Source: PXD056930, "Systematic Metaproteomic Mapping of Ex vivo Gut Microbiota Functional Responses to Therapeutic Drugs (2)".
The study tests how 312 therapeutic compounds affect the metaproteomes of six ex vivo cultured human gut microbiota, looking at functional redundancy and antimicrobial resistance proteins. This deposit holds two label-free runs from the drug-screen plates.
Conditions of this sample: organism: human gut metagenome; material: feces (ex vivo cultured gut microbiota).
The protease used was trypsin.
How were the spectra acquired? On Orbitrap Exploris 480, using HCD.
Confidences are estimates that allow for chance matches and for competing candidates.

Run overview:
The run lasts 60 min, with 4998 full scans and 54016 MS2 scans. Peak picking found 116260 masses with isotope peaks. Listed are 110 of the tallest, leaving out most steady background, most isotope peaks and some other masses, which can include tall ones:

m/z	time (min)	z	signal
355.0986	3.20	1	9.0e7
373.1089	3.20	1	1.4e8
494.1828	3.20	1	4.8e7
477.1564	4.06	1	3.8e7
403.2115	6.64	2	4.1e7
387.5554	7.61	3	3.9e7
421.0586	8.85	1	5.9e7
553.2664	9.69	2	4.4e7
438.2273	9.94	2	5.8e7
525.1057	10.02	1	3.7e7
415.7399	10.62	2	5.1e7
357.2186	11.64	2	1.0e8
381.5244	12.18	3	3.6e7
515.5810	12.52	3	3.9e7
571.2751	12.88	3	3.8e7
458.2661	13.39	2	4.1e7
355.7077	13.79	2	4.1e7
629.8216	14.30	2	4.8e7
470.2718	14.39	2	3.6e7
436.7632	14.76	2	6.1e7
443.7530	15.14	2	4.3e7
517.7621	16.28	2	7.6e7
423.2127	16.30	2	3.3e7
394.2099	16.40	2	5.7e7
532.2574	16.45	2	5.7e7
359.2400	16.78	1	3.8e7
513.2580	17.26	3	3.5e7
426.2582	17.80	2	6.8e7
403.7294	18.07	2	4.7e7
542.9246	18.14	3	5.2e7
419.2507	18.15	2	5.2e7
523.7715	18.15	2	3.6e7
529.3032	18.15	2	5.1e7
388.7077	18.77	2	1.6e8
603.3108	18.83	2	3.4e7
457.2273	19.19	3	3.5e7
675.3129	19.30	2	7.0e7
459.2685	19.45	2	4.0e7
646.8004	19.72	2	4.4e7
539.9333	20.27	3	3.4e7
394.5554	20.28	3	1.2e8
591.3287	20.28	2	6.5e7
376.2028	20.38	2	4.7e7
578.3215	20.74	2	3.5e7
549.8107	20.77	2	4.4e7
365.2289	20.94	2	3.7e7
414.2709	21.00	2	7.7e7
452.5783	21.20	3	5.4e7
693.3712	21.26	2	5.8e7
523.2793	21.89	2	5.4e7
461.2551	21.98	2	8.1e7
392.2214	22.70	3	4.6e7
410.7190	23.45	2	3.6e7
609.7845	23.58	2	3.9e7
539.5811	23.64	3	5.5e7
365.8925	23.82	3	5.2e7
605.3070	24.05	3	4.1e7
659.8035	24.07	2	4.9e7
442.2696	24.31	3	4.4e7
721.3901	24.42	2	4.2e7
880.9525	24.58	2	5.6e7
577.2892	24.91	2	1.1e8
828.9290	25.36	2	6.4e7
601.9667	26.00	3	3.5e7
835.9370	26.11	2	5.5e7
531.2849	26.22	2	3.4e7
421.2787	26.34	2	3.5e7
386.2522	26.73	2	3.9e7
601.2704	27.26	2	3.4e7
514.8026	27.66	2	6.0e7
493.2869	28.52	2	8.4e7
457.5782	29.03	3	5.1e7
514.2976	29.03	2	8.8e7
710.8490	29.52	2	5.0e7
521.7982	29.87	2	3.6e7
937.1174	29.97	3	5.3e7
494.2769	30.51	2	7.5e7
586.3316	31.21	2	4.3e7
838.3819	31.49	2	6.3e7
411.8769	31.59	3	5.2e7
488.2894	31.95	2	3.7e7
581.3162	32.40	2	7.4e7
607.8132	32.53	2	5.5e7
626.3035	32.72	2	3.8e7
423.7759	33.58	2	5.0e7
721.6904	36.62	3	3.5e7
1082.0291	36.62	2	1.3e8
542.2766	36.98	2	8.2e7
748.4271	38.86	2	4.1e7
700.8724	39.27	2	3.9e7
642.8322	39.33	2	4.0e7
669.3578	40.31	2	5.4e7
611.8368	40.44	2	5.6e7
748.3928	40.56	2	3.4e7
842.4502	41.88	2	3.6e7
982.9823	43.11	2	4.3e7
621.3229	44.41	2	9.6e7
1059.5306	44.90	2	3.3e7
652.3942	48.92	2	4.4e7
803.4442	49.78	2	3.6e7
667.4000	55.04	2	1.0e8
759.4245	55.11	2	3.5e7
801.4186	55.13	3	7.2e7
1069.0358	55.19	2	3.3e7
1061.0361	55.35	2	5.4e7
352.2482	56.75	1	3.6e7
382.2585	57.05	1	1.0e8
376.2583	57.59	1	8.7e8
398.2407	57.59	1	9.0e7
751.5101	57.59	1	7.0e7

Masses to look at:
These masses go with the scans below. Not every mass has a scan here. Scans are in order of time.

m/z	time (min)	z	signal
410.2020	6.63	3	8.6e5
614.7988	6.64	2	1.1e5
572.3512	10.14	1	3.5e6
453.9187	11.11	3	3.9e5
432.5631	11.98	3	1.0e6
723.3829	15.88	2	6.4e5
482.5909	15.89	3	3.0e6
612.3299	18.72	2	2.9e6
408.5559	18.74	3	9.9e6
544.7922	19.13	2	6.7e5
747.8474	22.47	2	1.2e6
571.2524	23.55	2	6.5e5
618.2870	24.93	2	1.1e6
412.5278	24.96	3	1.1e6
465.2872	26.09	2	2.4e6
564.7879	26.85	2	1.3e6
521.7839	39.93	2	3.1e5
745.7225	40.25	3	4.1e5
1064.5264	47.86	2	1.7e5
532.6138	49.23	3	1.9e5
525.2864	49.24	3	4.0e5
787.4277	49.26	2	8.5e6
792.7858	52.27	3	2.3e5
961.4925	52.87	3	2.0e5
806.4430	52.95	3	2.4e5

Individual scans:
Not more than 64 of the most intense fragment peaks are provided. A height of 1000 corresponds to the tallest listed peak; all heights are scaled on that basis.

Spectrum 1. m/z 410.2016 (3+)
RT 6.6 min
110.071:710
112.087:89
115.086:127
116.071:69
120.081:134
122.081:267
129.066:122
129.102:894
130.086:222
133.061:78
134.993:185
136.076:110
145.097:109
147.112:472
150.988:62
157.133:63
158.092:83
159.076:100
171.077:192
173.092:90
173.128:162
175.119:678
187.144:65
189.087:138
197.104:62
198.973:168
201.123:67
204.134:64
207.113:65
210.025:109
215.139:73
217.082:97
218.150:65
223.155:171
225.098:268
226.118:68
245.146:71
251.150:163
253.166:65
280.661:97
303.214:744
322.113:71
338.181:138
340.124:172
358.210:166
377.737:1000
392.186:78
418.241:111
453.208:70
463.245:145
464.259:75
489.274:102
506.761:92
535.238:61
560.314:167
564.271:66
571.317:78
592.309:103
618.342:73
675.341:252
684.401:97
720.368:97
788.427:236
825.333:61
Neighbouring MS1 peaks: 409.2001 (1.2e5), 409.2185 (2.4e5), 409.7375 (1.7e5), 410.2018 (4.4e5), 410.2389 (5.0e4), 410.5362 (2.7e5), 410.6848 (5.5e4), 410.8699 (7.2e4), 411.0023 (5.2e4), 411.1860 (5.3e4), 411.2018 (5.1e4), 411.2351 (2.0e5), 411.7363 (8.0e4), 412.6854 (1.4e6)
Rank 1: TDSHLDAADKR
Assignment confidence: almost certain
Fragment annotation:
* 303.21 = y2
* 110.07 = imm H
* 175.12 = y1
* 675.34 = y6
* 788.43 = y7
* 340.12 = internal-DSH
* 560.31 = y5
* 463.25 = y8(2+)
* 189.09 = a2
* 338.18 = internal-SHL
* 418.24 = y3
* 489.27 = y4
* 280.66 = y5(2+)
* 217.08 = b2
* 506.76 = y9(2+)
* 112.09 = imm R-NH3
* 158.09 = y1-NH3
* 322.11 = internal-DSH-H2O
* 453.21 = internal-DSHL
* 564.27 = y10(2+)

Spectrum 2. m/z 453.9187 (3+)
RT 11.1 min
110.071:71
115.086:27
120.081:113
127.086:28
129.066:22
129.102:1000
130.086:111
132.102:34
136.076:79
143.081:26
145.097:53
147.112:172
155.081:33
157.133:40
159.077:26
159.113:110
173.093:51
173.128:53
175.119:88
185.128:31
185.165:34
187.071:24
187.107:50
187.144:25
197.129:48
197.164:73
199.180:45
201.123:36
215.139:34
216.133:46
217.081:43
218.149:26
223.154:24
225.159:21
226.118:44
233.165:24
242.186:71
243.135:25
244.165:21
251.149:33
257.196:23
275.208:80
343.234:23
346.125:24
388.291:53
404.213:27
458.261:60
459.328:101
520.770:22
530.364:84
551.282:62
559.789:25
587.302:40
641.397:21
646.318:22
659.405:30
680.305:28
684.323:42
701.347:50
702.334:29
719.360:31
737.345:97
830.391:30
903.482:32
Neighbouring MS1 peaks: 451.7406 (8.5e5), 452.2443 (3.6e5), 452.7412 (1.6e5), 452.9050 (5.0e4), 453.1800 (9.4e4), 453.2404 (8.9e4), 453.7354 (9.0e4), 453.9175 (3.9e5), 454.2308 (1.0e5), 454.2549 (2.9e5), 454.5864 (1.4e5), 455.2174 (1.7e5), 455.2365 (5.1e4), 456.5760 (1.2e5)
Rank 1: KITDENEAALKK
Assignment confidence: almost certain
Fragment annotation:
* 129.10 = y1-H2O
* 147.11 = y1
* 130.09 = y1-NH3
* 459.33 = y4
* 530.36 = y5
* 275.21 = y2
* 242.19 = b2
* 458.26 = b4
* 388.29 = y3
* 701.35 = b6
* 684.32 = b6-NH3
* 587.30 = b5
* 659.41 = y6
* 830.39 = b7
* 559.79 = y10(2+)
* 346.13 = internal-TDE
* 257.20 = y2-H2O
* 343.23 = b3
* 225.16 = b2-NH3
* 641.40 = y6-H2O

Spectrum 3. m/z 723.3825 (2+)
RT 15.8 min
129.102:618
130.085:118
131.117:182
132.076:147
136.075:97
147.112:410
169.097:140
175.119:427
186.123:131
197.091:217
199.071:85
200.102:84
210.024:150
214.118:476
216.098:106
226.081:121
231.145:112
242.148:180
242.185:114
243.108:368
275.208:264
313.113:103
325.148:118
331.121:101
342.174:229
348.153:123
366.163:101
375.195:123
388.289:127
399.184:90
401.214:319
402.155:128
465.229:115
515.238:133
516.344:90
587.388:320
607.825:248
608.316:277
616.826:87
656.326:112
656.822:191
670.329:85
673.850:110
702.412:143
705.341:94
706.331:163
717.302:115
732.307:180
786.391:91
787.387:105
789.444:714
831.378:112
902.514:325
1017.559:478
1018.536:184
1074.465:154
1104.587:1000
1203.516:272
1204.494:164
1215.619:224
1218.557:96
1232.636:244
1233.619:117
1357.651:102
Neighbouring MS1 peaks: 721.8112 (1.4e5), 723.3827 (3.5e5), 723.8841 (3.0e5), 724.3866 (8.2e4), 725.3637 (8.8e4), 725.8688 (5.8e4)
Rank 1: VNQSDISDAQIKK
Assignment confidence: almost certain
Fragment annotation:
* 1104.59 = y10
* 789.44 = y7
* 129.10 = y1-H2O
* 1017.56 = y9
* 214.12 = b2
* 147.11 = y1
* 243.11 = internal-NQ
* 902.51 = y8
* 587.39 = y5
* 608.32 = y11-NH3(2+)
* 275.21 = y2
* 607.83 = y11-H2O(2+)
* 1232.64 = y11
* 342.17 = b3
* 1215.62 = y11-NH3
* 197.09 = b2-NH3
* 242.15 = internal-QI
* 702.41 = y6
* 186.12 = a2
* 388.29 = y3
* 325.15 = b3-NH3
* 130.09 = y1-NH3
* 242.19 = internal-IK
* 673.85 = y12(2+)
* 216.10 = internal-QS
* 516.34 = y4
* 616.83 = y11(2+)
* 200.10 = internal-AQ

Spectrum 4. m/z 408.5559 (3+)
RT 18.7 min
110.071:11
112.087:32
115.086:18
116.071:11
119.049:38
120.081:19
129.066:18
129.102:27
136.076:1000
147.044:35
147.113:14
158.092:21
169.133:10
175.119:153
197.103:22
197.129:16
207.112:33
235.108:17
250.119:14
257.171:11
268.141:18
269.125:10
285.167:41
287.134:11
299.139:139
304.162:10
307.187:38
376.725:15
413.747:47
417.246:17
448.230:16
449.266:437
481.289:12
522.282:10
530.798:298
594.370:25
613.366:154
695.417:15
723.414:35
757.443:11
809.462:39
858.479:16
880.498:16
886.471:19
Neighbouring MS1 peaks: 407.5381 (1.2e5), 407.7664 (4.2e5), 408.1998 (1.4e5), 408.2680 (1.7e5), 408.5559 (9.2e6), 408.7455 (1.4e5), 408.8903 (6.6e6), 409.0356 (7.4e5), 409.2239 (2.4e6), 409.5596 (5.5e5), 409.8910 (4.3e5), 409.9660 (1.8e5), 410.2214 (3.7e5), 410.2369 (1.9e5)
Rank 1: YYAGRPVIER
Assignment confidence: almost certain
Fragment annotation:
* 136.08 = imm Y
* 449.27 = y8(2+)
* 530.80 = y9(2+)
* 613.37 = y5
* 175.12 = y1
* 299.14 = a2
* 413.75 = y7(2+)
* 285.17 = internal-AGR
* 809.46 = y7-NH3
* 307.19 = y5(2+)
* 207.11 = internal-YA-CO
* 112.09 = imm R-NH3
* 158.09 = y1-NH3
* 129.07 = internal-AG
* 417.25 = y3
* 235.11 = internal-YA
* 197.13 = internal-PV
* 448.23 = internal-YAGR
* 880.50 = y8-NH3
* 376.73 = y6-NH3(2+)
* 287.13 = y2-NH3
* 522.28 = y9-NH3(2+)
* 304.16 = y2
* 169.13 = internal-PV-CO

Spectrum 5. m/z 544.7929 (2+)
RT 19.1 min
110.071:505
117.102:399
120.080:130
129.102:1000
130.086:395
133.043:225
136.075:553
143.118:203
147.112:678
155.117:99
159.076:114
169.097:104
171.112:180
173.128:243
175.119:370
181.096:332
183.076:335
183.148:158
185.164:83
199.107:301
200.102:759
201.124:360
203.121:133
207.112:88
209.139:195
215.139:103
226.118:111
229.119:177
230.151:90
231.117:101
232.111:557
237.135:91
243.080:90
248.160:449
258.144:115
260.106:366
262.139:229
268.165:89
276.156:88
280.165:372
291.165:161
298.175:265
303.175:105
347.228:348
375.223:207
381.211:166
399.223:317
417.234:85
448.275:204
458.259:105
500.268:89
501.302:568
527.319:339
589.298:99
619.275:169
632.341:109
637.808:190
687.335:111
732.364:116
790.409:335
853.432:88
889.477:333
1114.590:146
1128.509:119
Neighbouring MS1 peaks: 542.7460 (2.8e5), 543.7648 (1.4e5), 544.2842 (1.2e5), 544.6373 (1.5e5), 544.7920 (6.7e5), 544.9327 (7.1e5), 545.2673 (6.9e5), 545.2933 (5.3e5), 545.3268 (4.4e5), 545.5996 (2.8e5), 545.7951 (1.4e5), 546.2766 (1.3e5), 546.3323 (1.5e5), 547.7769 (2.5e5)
Rank 1: AQVGTMPIGSK
Assignment confidence: almost certain
Fragment annotation:
* 129.10 = y1-H2O
* 200.10 = b2
* 147.11 = y1
* 501.30 = y5
* 130.09 = y1-NH3
* 183.08 = b2-NH3
* 790.41 = y8
* 889.48 = y9
* 291.17 = y3
* 258.14 = internal-VGT
* 632.34 = y6
* 268.17 = internal-PIG
* 500.27 = y10-H2O(2+)

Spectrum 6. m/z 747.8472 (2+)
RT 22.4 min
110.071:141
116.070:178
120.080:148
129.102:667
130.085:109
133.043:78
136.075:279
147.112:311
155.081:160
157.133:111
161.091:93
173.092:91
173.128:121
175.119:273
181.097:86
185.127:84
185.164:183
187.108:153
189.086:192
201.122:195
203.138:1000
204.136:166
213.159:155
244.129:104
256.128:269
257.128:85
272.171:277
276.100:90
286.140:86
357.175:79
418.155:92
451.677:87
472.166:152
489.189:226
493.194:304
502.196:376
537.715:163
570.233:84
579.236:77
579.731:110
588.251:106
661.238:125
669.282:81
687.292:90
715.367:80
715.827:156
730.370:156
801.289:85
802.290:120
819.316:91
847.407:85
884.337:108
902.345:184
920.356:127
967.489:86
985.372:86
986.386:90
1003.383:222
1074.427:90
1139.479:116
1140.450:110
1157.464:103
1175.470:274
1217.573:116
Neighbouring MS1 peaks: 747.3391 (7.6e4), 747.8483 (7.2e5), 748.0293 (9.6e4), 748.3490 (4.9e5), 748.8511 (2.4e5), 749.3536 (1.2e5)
Rank 1: TSDNAGDGTTTATVLA
Assignment confidence: highly likely
Fragment annotation:
* 203.14 = y2
* 1175.47 = b13-H2O
* 489.19 = b5
* 1003.38 = b11-H2O
* 189.09 = b2
* 902.35 = b10-H2O
* 472.17 = b5-NH3
* 920.36 = b10
* 661.24 = b7
* 802.29 = b9-NH3
* 161.09 = a2
* 418.16 = b4
* 819.32 = b9
* 1074.43 = b12-H2O
* 801.29 = b9-H2O
* 185.13 = y2-H2O

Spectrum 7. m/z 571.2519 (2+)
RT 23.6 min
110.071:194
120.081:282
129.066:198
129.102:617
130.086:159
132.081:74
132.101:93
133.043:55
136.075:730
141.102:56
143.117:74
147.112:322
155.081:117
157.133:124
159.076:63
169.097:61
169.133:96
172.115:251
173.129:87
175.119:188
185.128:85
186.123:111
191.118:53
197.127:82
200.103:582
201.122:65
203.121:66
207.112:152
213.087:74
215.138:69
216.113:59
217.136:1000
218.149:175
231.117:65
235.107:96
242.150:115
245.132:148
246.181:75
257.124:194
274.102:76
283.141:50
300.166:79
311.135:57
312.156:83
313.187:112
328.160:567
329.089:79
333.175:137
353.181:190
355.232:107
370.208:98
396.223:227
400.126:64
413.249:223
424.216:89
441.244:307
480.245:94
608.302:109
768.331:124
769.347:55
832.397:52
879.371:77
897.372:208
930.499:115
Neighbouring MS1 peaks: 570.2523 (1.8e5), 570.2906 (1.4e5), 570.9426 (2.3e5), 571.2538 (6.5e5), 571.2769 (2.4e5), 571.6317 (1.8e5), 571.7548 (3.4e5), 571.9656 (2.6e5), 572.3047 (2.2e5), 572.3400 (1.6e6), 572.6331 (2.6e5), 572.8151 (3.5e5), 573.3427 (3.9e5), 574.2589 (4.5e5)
Rank 1: MIEC(cam)GAFDAK
Assignment confidence: almost certain
Fragment annotation:
* 217.14 = a2
* 129.10 = y1-H2O
* 147.11 = y1
* 120.08 = imm F
* 897.37 = y8
* 218.15 = y2
* 130.09 = y1-NH3
* 245.13 = b2
* 333.18 = y3
* 768.33 = y7
* 608.30 = y6
* 480.25 = y4
* 879.37 = y8-H2O
* 201.12 = y2-NH3
* 133.04 = imm C(cam)

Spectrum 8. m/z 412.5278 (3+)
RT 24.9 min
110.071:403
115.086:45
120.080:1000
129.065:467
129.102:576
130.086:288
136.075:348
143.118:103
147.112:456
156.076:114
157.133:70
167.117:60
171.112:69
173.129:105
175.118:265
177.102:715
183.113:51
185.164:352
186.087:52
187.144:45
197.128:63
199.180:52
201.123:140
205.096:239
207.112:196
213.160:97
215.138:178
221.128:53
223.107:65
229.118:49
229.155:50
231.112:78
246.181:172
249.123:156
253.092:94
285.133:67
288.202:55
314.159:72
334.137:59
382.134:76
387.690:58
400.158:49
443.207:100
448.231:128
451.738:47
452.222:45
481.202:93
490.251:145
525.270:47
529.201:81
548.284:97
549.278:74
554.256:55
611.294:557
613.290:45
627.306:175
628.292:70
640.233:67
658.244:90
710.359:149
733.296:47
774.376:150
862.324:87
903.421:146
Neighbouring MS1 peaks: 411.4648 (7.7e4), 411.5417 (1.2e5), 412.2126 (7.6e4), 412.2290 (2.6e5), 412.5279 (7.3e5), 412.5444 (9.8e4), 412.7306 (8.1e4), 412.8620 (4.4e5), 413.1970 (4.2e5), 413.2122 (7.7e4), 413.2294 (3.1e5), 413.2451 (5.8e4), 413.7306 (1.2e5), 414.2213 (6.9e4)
Rank 1: GAGFEFHDEVK
Assignment confidence: almost certain
Fragment annotation:
* 120.08 = imm F
* 129.10 = y1-H2O
* 129.07 = b2
* 147.11 = y1
* 110.07 = imm H
* 130.09 = y1-NH3
* 627.31 = y5
* 246.18 = y2
* 774.38 = y6
* 903.42 = y7
* 490.25 = y4
* 443.21 = y7-H2O(2+)
* 481.20 = internal-HDEV
* 529.20 = internal-EFHD
* 382.13 = internal-HDE
* 314.16 = y5(2+)
* 334.14 = internal-GFE
* 387.69 = y6(2+)
* 554.26 = y9(2+)
* 186.09 = b3
* 229.16 = y2-NH3
* 400.16 = internal-FHD
* 452.22 = y7(2+)

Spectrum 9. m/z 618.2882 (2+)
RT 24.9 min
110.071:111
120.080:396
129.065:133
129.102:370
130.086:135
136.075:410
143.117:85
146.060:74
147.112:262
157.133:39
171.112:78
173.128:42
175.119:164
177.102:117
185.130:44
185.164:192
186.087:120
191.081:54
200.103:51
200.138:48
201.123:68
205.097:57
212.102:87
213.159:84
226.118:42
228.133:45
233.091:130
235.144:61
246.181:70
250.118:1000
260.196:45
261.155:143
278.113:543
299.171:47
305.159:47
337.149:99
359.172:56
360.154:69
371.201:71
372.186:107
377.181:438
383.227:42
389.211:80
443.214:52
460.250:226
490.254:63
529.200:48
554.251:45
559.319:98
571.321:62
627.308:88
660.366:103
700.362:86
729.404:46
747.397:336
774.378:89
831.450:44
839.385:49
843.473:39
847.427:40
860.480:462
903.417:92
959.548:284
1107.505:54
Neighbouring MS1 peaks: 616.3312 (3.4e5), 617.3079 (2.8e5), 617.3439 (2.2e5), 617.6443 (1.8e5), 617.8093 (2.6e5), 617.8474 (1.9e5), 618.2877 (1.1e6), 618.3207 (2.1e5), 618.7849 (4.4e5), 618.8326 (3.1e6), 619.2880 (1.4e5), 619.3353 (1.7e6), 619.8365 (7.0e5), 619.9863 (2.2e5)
Same neutral mass as scan 8, at another charge and at about the same time. The peaks in common include that scan's b2, b3, y1, y2, y4, y5, y6 and y7.
Rank 1: GAGFEFHDEVK
Assignment confidence: almost certain
Fragment annotation:
* 120.08 = imm F
* 129.10 = y1-H2O
* 147.11 = y1
* 130.09 = y1-NH3
* 129.07 = b2
* 186.09 = b3
* 110.07 = imm H
* 903.42 = y7
* 774.38 = y6
* 627.31 = y5
* 246.18 = y2
* 490.25 = y4
* 1107.51 = y9

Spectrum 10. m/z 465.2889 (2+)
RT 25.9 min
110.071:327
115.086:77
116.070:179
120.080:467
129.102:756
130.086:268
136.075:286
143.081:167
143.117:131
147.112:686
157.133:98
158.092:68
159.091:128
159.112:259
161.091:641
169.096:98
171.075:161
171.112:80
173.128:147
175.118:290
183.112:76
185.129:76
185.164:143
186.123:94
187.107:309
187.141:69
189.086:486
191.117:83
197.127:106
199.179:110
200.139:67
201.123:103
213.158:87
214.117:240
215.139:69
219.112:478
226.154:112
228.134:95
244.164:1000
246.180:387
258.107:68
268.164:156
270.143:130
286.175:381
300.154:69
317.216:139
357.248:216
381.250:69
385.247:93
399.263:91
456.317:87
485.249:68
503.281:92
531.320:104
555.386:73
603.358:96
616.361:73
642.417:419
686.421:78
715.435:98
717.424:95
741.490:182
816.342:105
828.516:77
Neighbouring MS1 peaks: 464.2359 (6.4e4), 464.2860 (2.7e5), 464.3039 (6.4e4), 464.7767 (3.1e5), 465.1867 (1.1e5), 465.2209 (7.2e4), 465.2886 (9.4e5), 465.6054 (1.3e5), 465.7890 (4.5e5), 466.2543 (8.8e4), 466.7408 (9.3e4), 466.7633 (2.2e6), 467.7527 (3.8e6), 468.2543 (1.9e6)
Rank 1: TSVSVVLPK
Assignment confidence: almost certain
Fragment annotation:
* 244.16 = y2
* 129.10 = y1-H2O
* 147.11 = y1
* 161.09 = a2
* 189.09 = b2
* 642.42 = y6
* 286.18 = internal-VSV
* 130.09 = y1-NH3
* 357.25 = y3
* 741.49 = y7
* 171.08 = b2-H2O
* 268.16 = internal-VSV-H2O
* 270.14 = b3-H2O
* 226.15 = y2-H2O
* 456.32 = y4
* 828.52 = y8
* 555.39 = y5

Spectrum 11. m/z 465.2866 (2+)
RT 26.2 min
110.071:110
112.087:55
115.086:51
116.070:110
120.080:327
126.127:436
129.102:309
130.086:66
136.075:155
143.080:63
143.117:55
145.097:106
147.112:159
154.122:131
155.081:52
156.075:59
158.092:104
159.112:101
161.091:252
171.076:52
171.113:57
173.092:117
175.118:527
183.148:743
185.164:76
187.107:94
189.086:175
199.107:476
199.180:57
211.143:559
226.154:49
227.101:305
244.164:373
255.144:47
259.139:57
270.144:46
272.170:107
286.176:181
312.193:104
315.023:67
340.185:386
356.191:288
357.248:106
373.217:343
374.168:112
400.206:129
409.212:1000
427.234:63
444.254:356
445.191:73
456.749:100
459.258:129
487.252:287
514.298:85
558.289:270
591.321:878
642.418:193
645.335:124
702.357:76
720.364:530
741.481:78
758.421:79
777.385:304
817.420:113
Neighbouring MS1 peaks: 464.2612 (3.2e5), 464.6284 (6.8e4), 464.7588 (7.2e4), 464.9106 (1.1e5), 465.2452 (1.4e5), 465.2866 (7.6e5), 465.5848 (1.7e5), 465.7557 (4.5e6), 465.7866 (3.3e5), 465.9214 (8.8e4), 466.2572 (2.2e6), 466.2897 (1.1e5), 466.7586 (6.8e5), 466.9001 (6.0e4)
Same precursor as scan 10 and at about the same time. The peaks in common include that scan's b2, y1, y2, y3, y6 and y7.
Rank 1: TSVSVVLPK
Assignment confidence: highly likely
Fragment annotation:
* 244.16 = y2
* 129.10 = y1-H2O
* 161.09 = a2
* 642.42 = y6
* 189.09 = b2
* 147.11 = y1
* 357.25 = y3
* 741.48 = y7
* 130.09 = y1-NH3
* 171.08 = b2-H2O
* 226.15 = y2-H2O
* 270.14 = b3-H2O

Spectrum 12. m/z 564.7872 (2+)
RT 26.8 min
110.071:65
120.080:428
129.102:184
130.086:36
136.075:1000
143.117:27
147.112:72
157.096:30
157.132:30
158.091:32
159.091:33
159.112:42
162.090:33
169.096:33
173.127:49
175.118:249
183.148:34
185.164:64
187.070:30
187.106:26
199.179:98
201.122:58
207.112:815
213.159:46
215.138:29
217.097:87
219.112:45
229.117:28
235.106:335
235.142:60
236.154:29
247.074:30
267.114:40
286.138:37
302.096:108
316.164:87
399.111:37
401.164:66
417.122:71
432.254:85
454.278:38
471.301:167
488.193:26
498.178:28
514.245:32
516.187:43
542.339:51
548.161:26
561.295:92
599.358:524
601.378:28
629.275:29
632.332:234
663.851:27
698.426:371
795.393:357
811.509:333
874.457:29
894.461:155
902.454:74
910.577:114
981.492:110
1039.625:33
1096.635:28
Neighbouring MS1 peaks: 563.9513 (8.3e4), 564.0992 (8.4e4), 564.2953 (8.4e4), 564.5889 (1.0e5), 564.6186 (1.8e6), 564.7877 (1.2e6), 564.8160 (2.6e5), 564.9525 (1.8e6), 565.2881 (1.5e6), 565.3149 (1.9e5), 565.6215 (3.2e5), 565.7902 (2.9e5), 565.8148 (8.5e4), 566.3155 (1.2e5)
Rank 1: FSVYAEGTVR
Assignment confidence: almost certain
Fragment annotation:
* 136.08 = imm Y
* 207.11 = a2
* 120.08 = imm F
* 795.39 = y7
* 235.11 = b2
* 175.12 = y1
* 632.33 = y6
* 894.46 = y8
* 981.49 = y9
* 561.30 = y5
* 217.10 = b2-H2O
* 316.16 = b3-H2O
* 432.25 = y4
* 201.12 = internal-TV
* 173.13 = internal-TV-CO
* 159.11 = internal-SV-CO
* 169.10 = internal-SV-H2O
* 158.09 = y1-NH3
* 187.07 = internal-EG
* 187.11 = internal-SV

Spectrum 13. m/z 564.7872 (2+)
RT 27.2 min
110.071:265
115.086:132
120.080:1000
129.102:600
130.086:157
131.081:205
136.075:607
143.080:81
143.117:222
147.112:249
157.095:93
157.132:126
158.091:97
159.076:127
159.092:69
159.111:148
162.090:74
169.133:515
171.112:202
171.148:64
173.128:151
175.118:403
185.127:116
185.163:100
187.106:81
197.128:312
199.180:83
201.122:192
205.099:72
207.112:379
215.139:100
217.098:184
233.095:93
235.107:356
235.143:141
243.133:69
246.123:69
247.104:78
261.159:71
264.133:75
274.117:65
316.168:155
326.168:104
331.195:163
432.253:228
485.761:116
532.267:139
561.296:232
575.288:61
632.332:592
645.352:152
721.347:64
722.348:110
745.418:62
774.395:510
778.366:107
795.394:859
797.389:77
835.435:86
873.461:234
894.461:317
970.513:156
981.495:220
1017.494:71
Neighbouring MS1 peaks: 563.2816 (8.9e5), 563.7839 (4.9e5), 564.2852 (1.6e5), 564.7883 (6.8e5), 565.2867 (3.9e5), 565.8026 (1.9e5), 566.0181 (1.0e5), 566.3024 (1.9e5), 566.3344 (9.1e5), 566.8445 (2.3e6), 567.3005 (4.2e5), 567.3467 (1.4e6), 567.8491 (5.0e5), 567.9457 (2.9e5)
Same precursor as scan 12 and at about the same time. Shared peaks include scan 12's b2, y1, y4, y5, y6, y7, y8 and y9.
Rank 1: FSVYAEGTVR
Assignment confidence: almost certain
Fragment annotation:
* 120.08 = imm F
* 795.39 = y7
* 136.08 = imm Y
* 632.33 = y6
* 175.12 = y1
* 207.11 = a2
* 235.11 = b2
* 894.46 = y8
* 561.30 = y5
* 432.25 = y4
* 981.50 = y9
* 131.08 = internal-GT-CO
* 201.12 = internal-TV
* 217.10 = b2-H2O
* 316.17 = b3-H2O
* 173.13 = internal-TV-CO
* 159.11 = internal-SV-CO
* 159.08 = internal-GT
* 778.37 = y7-NH3
* 158.09 = y1-NH3
* 187.11 = internal-SV

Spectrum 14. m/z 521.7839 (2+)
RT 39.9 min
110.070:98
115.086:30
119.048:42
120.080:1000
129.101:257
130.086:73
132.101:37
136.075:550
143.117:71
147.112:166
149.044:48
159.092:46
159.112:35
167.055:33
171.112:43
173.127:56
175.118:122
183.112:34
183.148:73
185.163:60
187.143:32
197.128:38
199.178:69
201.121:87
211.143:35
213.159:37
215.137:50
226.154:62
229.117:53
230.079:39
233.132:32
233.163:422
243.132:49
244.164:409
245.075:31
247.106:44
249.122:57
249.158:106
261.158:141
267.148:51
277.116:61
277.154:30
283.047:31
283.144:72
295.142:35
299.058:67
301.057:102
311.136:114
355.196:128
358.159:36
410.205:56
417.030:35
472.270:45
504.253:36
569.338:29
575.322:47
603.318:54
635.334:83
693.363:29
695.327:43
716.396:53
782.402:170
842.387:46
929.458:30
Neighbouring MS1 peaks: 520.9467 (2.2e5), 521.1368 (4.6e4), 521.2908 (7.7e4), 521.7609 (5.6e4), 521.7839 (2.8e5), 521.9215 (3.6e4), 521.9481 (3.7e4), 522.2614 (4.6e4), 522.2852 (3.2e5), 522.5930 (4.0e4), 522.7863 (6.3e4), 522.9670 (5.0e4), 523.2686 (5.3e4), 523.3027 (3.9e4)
Rank 1: LFFYVEPK
Assignment confidence: almost certain
Fragment annotation:
* 120.08 = imm F
* 136.08 = imm Y
* 233.16 = a2
* 244.16 = y2
* 129.10 = y1-H2O
* 782.40 = y6
* 147.11 = y1
* 261.16 = b2
* 355.20 = y3-H2O
* 311.14 = internal-FY
* 201.12 = internal-VE-CO
* 635.33 = y5
* 130.09 = y1-NH3
* 283.14 = internal-FY-CO
* 226.15 = y2-H2O
* 410.21 = internal-FYV
* 229.12 = internal-VE
* 267.15 = internal-FF-CO
* 472.27 = y4
* 295.14 = internal-FF

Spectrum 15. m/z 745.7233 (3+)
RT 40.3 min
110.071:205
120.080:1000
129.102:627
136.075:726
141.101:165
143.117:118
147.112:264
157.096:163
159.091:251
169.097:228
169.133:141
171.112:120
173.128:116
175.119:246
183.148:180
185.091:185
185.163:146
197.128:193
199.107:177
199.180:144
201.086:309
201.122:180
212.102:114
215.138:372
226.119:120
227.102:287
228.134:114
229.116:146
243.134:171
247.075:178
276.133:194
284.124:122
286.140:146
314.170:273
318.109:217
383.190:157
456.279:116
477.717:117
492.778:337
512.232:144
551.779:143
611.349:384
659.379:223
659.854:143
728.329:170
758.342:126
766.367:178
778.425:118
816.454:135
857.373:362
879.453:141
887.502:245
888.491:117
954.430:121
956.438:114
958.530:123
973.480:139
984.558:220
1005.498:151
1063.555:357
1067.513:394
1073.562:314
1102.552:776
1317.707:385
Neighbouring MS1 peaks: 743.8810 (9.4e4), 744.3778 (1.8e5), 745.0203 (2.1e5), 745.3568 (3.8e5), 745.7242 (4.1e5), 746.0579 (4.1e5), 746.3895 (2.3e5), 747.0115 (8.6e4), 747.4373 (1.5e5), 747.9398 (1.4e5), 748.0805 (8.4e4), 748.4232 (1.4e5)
Rank 1: YGEGAHIEPLPSPAMTKPNLL
Assignment confidence: highly likely
Fragment annotation:
* 136.08 = imm Y
* 1067.51 = b10
* 857.37 = b8
* 492.78 = y9(2+)
* 887.50 = y8
* 984.56 = y9
* 110.07 = imm H
* 728.33 = b7
* 816.45 = y7
* 954.43 = b9
* 477.72 = b9(2+)
* 456.28 = y4

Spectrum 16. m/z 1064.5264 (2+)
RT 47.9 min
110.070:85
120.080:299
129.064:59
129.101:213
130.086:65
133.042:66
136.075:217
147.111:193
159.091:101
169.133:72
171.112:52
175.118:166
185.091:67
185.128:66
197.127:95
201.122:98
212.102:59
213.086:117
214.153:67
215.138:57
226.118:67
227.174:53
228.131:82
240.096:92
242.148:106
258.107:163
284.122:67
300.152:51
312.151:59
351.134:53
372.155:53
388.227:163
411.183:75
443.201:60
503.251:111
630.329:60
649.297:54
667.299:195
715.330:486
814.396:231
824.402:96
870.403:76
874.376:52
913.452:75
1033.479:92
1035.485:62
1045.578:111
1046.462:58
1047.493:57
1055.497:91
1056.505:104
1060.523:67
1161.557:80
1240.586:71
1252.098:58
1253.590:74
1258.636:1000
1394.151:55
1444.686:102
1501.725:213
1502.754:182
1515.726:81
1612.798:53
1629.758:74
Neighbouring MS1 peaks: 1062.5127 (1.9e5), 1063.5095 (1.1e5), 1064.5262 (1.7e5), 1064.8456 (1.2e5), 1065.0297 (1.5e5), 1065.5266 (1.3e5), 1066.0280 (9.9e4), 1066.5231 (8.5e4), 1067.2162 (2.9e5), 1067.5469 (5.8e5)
Rank 1: QLADAQGWPTFVVPDDVGGR
Assignment confidence: highly likely
Fragment annotation:
* 1258.64 = y12
* 715.33 = y7
* 120.08 = imm F
* 814.40 = y8
* 1501.73 = y14
* 667.30 = b7-NH3
* 175.12 = y1
* 388.23 = y4
* 258.11 = internal-ADA
* 213.09 = internal-PD
* 503.25 = y5
* 242.15 = b2
* 159.09 = imm W
* 197.13 = internal-VP
* 870.40 = b8
* 411.18 = b4-NH3
* 169.13 = internal-VP-CO
* 1060.52 = y10
* 214.15 = a2
* 185.09 = internal-PD-CO
* 185.13 = internal-LA
* 443.20 = internal-AQGW
* 312.15 = internal-VPD
* 300.15 = internal-LAD

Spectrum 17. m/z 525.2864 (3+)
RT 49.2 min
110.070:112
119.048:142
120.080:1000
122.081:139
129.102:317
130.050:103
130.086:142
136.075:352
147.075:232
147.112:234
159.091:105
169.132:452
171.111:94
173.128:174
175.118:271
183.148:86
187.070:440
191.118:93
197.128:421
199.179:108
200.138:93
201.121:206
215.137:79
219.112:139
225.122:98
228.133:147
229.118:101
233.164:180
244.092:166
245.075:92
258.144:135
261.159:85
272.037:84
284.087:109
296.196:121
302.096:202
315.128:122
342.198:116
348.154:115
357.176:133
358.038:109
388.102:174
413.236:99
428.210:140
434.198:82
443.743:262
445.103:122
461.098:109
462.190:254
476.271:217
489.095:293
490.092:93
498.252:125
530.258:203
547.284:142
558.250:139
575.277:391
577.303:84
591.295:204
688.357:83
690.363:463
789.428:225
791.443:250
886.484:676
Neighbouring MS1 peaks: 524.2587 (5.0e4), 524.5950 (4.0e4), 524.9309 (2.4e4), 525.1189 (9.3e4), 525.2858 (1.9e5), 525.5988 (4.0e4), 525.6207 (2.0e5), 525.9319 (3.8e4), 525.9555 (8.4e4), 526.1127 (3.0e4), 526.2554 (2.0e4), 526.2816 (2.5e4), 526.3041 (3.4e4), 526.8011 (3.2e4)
Rank 1: FAENLLPVVDSLEK
Assignment confidence: almost certain
Fragment annotation:
* 120.08 = imm F
* 886.48 = y8
* 690.36 = y6
* 575.28 = b5
* 129.10 = y1-H2O
* 443.74 = y8(2+)
* 462.19 = b4
* 147.11 = y1
* 789.43 = y7
* 476.27 = y4
* 591.30 = y5
* 130.09 = y1-NH3
* 547.28 = a5
* 428.21 = internal-AENL
* 558.25 = b5-NH3
* 219.11 = b2
* 258.14 = y2-H2O
* 357.18 = internal-ENL
* 498.25 = internal-PVVDS
* 315.13 = internal-AEN
* 296.20 = internal-PVV
* 348.15 = b3
* 191.12 = a2
* 688.36 = b6
* 434.20 = a4

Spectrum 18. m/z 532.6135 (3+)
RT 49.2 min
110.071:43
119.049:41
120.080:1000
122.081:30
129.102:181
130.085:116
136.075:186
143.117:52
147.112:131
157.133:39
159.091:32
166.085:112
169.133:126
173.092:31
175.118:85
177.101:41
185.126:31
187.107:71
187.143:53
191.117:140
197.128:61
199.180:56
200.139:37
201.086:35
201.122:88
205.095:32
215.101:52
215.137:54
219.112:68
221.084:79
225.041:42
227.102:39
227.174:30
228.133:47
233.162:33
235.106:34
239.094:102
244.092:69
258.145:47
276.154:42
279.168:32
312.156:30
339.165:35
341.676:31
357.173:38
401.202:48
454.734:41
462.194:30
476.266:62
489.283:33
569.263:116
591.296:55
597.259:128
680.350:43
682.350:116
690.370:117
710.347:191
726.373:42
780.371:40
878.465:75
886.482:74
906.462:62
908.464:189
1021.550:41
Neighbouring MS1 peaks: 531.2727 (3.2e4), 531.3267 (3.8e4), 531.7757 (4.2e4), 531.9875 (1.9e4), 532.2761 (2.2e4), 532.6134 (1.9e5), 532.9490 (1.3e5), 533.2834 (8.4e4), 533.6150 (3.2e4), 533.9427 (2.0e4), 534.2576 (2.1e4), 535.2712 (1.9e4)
Relative to scan 17, this peptide measures about 21.98 Da heavier. Recurring here: that scan's b2, y1, y4, y5, y6 and y8. Shifted by that mass: that scan's b5 to 597.26, b6 to 710.35.
Rank 1: FAENLLPVVDSLEK and a sodium ion in place of a proton (+21.982 Da), position not fixed by the fragments
Assignment confidence: highly likely
Fragment annotation:
* 120.08 = imm F
* 710.35 = b6
* 129.10 = y1-H2O
* 191.12 = a2
* 147.11 = y1
* 597.26 = b5
* 169.13 = internal-PV-CO
* 690.37 = y6
* 130.09 = y1-NH3
* 682.35 = a6
* 569.26 = a5
* 201.12 = internal-SL
* 878.47 = a8
* 886.48 = y8
* 187.11 = internal-VD-CO
* 219.11 = b2
* 906.46 = b8
* 476.27 = y4
* 197.13 = internal-PV
* 199.18 = internal-LL-CO
* 591.30 = y5
* 215.10 = internal-VD
* 401.20 = internal-VVDS
* 228.13 = internal-NL
* 258.15 = y2-H2O
* 680.35 = y12-H2O(2+)
* 276.15 = y2
* 200.14 = internal-NL-CO
* 227.17 = internal-LL

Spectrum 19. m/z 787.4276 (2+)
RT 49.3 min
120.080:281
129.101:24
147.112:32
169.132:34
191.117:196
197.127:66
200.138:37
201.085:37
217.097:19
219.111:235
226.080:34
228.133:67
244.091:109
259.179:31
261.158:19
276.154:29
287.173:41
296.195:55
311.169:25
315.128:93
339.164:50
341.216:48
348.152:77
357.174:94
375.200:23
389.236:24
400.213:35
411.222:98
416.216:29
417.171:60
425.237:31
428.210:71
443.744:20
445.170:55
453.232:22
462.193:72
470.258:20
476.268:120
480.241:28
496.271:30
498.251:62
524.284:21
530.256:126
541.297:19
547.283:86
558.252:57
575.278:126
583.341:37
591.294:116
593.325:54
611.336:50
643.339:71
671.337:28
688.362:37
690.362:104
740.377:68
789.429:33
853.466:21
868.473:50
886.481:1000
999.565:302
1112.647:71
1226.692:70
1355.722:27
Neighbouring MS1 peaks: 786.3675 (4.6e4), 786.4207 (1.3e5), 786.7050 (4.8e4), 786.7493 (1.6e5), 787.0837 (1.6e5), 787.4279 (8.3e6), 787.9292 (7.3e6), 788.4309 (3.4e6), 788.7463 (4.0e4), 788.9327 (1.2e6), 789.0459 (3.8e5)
The same neutral mass as scan 17, at another charge and at about the same time. The peaks in common include scan 17's b6, y1, y4, y5, y6, y7, y8 and y8(2+).
Rank 1: FAENLLPVVDSLEK
Assignment confidence: almost certain
Fragment annotation:
* 886.48 = y8
* 999.57 = y9
* 120.08 = imm F
* 219.11 = b2
* 191.12 = a2
* 575.28 = b5
* 476.27 = y4
* 591.29 = y5
* 244.09 = internal-EN
* 690.36 = y6
* 411.22 = internal-PVVD
* 357.17 = internal-ENL
* 315.13 = internal-AEN
* 547.28 = a5
* 348.15 = b3
* 462.19 = b4
* 1112.65 = y10
* 428.21 = internal-AENL
* 1226.69 = y11
* 228.13 = internal-NL
* 197.13 = internal-PV
* 498.25 = internal-PVVDS
* 558.25 = b5-NH3
* 296.20 = internal-PVV
* 445.17 = b4-NH3
* 611.34 = internal-PVVDSL
* 868.47 = y8-H2O
* 339.16 = internal-ENL-H2O
* 341.22 = internal-NLL
* 201.09 = internal-AE
* 200.14 = internal-NL-CO
* 688.36 = b6
* 169.13 = internal-PV-CO
* 226.08 = internal-EN-H2O
* 789.43 = y7
* 147.11 = y1
* 276.15 = y2
* 671.34 = b6-NH3
* 1355.72 = y12
* 389.24 = y3
* 129.10 = y1-H2O
* 443.74 = y8(2+)
* 470.26 = internal-ENLL

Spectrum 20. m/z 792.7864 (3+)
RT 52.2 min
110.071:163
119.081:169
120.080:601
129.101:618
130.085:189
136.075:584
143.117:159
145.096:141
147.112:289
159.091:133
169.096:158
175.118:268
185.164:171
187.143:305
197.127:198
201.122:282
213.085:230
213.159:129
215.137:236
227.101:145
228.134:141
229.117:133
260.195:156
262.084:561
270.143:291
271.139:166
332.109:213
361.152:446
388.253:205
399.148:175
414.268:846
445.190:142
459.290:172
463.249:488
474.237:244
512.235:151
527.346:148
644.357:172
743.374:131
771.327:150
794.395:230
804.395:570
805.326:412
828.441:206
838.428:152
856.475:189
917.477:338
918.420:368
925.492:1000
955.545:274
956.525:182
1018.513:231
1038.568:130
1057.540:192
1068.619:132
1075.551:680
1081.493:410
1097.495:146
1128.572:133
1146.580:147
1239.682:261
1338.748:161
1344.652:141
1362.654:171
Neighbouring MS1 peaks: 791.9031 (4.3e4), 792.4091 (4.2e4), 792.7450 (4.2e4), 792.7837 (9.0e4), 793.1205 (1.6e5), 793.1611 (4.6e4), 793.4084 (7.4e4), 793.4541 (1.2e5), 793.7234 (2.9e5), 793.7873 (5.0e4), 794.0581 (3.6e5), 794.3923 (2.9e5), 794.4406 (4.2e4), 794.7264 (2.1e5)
Rank 1: EKGLTDVLVIGGGVIPDADIPGLK
Assignment confidence: highly likely
Fragment annotation:
* 925.49 = y9
* 414.27 = y4
* 129.10 = y1-H2O
* 463.25 = y9(2+)
* 147.11 = y1
* 955.55 = b9
* 1239.68 = b13
* 828.44 = y8
* 856.48 = b8
* 130.09 = y1-NH3
* 399.15 = internal-PDAD
* 271.14 = internal-GGGV
* 1338.75 = b14
* 260.20 = y2
* 512.24 = internal-PDADI
* 527.35 = y5
* 228.13 = internal-IGG
* 1068.62 = b10
* 1038.57 = y10
Apparently also in the isolation window: TC(cam)VITDDIVDTAGTLC(cam)NAAGALK (3+, m/z 793.72): b2 262.08, b3 361.15, y4 388.25, y5 459.29, b4 474.24, y8 804.40, y9 917.48, b8 918.42, y11 1075.55, y12 1146.58, y14 1362.65

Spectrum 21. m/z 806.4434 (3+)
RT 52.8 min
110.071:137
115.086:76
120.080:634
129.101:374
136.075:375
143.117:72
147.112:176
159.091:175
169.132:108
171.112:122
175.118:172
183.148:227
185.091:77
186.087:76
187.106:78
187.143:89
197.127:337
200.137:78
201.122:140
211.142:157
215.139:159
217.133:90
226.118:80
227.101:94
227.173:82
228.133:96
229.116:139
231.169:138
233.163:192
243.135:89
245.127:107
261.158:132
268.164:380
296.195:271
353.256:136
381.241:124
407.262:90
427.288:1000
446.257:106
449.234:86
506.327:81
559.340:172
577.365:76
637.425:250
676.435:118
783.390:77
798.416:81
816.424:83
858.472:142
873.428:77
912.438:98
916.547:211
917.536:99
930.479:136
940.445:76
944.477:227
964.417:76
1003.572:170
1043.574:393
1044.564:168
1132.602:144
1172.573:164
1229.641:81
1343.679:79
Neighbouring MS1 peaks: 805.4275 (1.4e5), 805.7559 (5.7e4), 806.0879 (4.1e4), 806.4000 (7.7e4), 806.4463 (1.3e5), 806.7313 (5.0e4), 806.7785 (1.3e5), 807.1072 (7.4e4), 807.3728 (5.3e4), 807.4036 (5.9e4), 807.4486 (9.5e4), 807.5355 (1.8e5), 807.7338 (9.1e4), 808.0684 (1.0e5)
Rank 1: FINKPDTGAVELESPFILLADK
Assignment confidence: highly likely
Fragment annotation:
* 120.08 = imm F
* 129.10 = y1-H2O
* 944.48 = b9
* 916.55 = y8
* 233.16 = a2
* 147.11 = y1
* 559.34 = y5
* 1003.57 = y9
* 1172.57 = b11
* 1132.60 = y10
* 261.16 = b2
* 446.26 = y4
* 228.13 = internal-GAV
* 816.42 = b7
* 798.42 = b7-H2O
* 873.43 = b16(2+)

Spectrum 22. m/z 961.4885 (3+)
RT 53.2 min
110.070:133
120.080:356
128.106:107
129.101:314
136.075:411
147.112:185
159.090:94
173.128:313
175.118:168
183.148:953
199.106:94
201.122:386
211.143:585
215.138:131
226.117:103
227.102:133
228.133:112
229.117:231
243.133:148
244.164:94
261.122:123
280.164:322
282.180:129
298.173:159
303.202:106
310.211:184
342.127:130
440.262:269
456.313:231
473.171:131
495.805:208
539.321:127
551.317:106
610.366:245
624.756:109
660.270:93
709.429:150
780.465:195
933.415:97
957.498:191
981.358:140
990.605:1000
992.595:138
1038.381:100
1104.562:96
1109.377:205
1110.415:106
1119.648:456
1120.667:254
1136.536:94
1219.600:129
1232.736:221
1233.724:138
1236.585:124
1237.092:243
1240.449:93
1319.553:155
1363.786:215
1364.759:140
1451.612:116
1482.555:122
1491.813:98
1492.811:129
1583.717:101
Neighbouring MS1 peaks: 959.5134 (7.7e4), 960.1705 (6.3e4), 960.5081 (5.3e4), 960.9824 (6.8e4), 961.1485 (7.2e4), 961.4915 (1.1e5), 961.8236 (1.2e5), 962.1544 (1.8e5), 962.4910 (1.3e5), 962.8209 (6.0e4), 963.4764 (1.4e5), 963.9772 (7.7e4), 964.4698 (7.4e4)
Rank 1: VTPIPEDMSYEEGAMIEPLAVAVHGVK
Assignment confidence: highly likely
Fragment annotation:
* 990.61 = y10
* 183.15 = internal-PI-CO
* 211.14 = internal-PI
* 1119.65 = y11
* 136.08 = imm Y
* 201.12 = b2
* 280.16 = b3-H2O
* 129.10 = y1-H2O
* 173.13 = a2
* 440.26 = y4
* 610.37 = y6
* 1237.09 = y23(2+) isotope
* 1232.74 = y12
* 1363.79 = y13
* 495.81 = y10(2+)
* 780.47 = y8
* 147.11 = y1
* 298.17 = b3
* 709.43 = y7
* 243.13 = internal-IE
* 110.07 = imm H
* 227.10 = internal-PE
* 473.17 = internal-PEDM
* 215.14 = internal-IE-CO
* 342.13 = internal-PED
* 1492.81 = y15 isotope
* 282.18 = internal-PLA
* 539.32 = y5
* 1236.59 = y23(2+)
* 551.32 = y11-H2O(2+)
* 303.20 = y3
* 1491.81 = y15
* 199.11 = internal-TP

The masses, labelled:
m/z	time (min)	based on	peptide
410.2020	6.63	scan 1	TDSHLDAADKR
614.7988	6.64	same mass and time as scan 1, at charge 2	TDSHLDAADKR
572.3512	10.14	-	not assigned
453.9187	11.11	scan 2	KITDENEAALKK
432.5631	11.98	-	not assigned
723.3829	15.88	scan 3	VNQSDISDAQIKK
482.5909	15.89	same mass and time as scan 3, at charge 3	VNQSDISDAQIKK
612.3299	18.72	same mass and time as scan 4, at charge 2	YYAGRPVIER
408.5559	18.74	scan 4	YYAGRPVIER
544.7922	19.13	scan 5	AQVGTMPIGSK
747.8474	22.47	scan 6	TSDNAGDGTTTATVLA
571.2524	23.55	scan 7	MIEC(cam)GAFDAK
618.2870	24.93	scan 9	GAGFEFHDEVK
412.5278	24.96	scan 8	GAGFEFHDEVK
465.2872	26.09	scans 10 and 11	TSVSVVLPK
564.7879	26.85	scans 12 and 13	FSVYAEGTVR
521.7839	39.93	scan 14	LFFYVEPK
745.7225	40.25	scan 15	YGEGAHIEPLPSPAMTKPNLL
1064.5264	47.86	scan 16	QLADAQGWPTFVVPDDVGGR
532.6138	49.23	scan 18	FAENLLPVVDSLEK plus a sodium ion in place of a proton (+21.982 Da), site not determined
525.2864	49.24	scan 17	FAENLLPVVDSLEK
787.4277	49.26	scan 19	FAENLLPVVDSLEK
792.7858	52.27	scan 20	EKGLTDVLVIGGGVIPDADIPGLK
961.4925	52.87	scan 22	VTPIPEDMSYEEGAMIEPLAVAVHGVK
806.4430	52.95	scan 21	FINKPDTGAVELESPFILLADK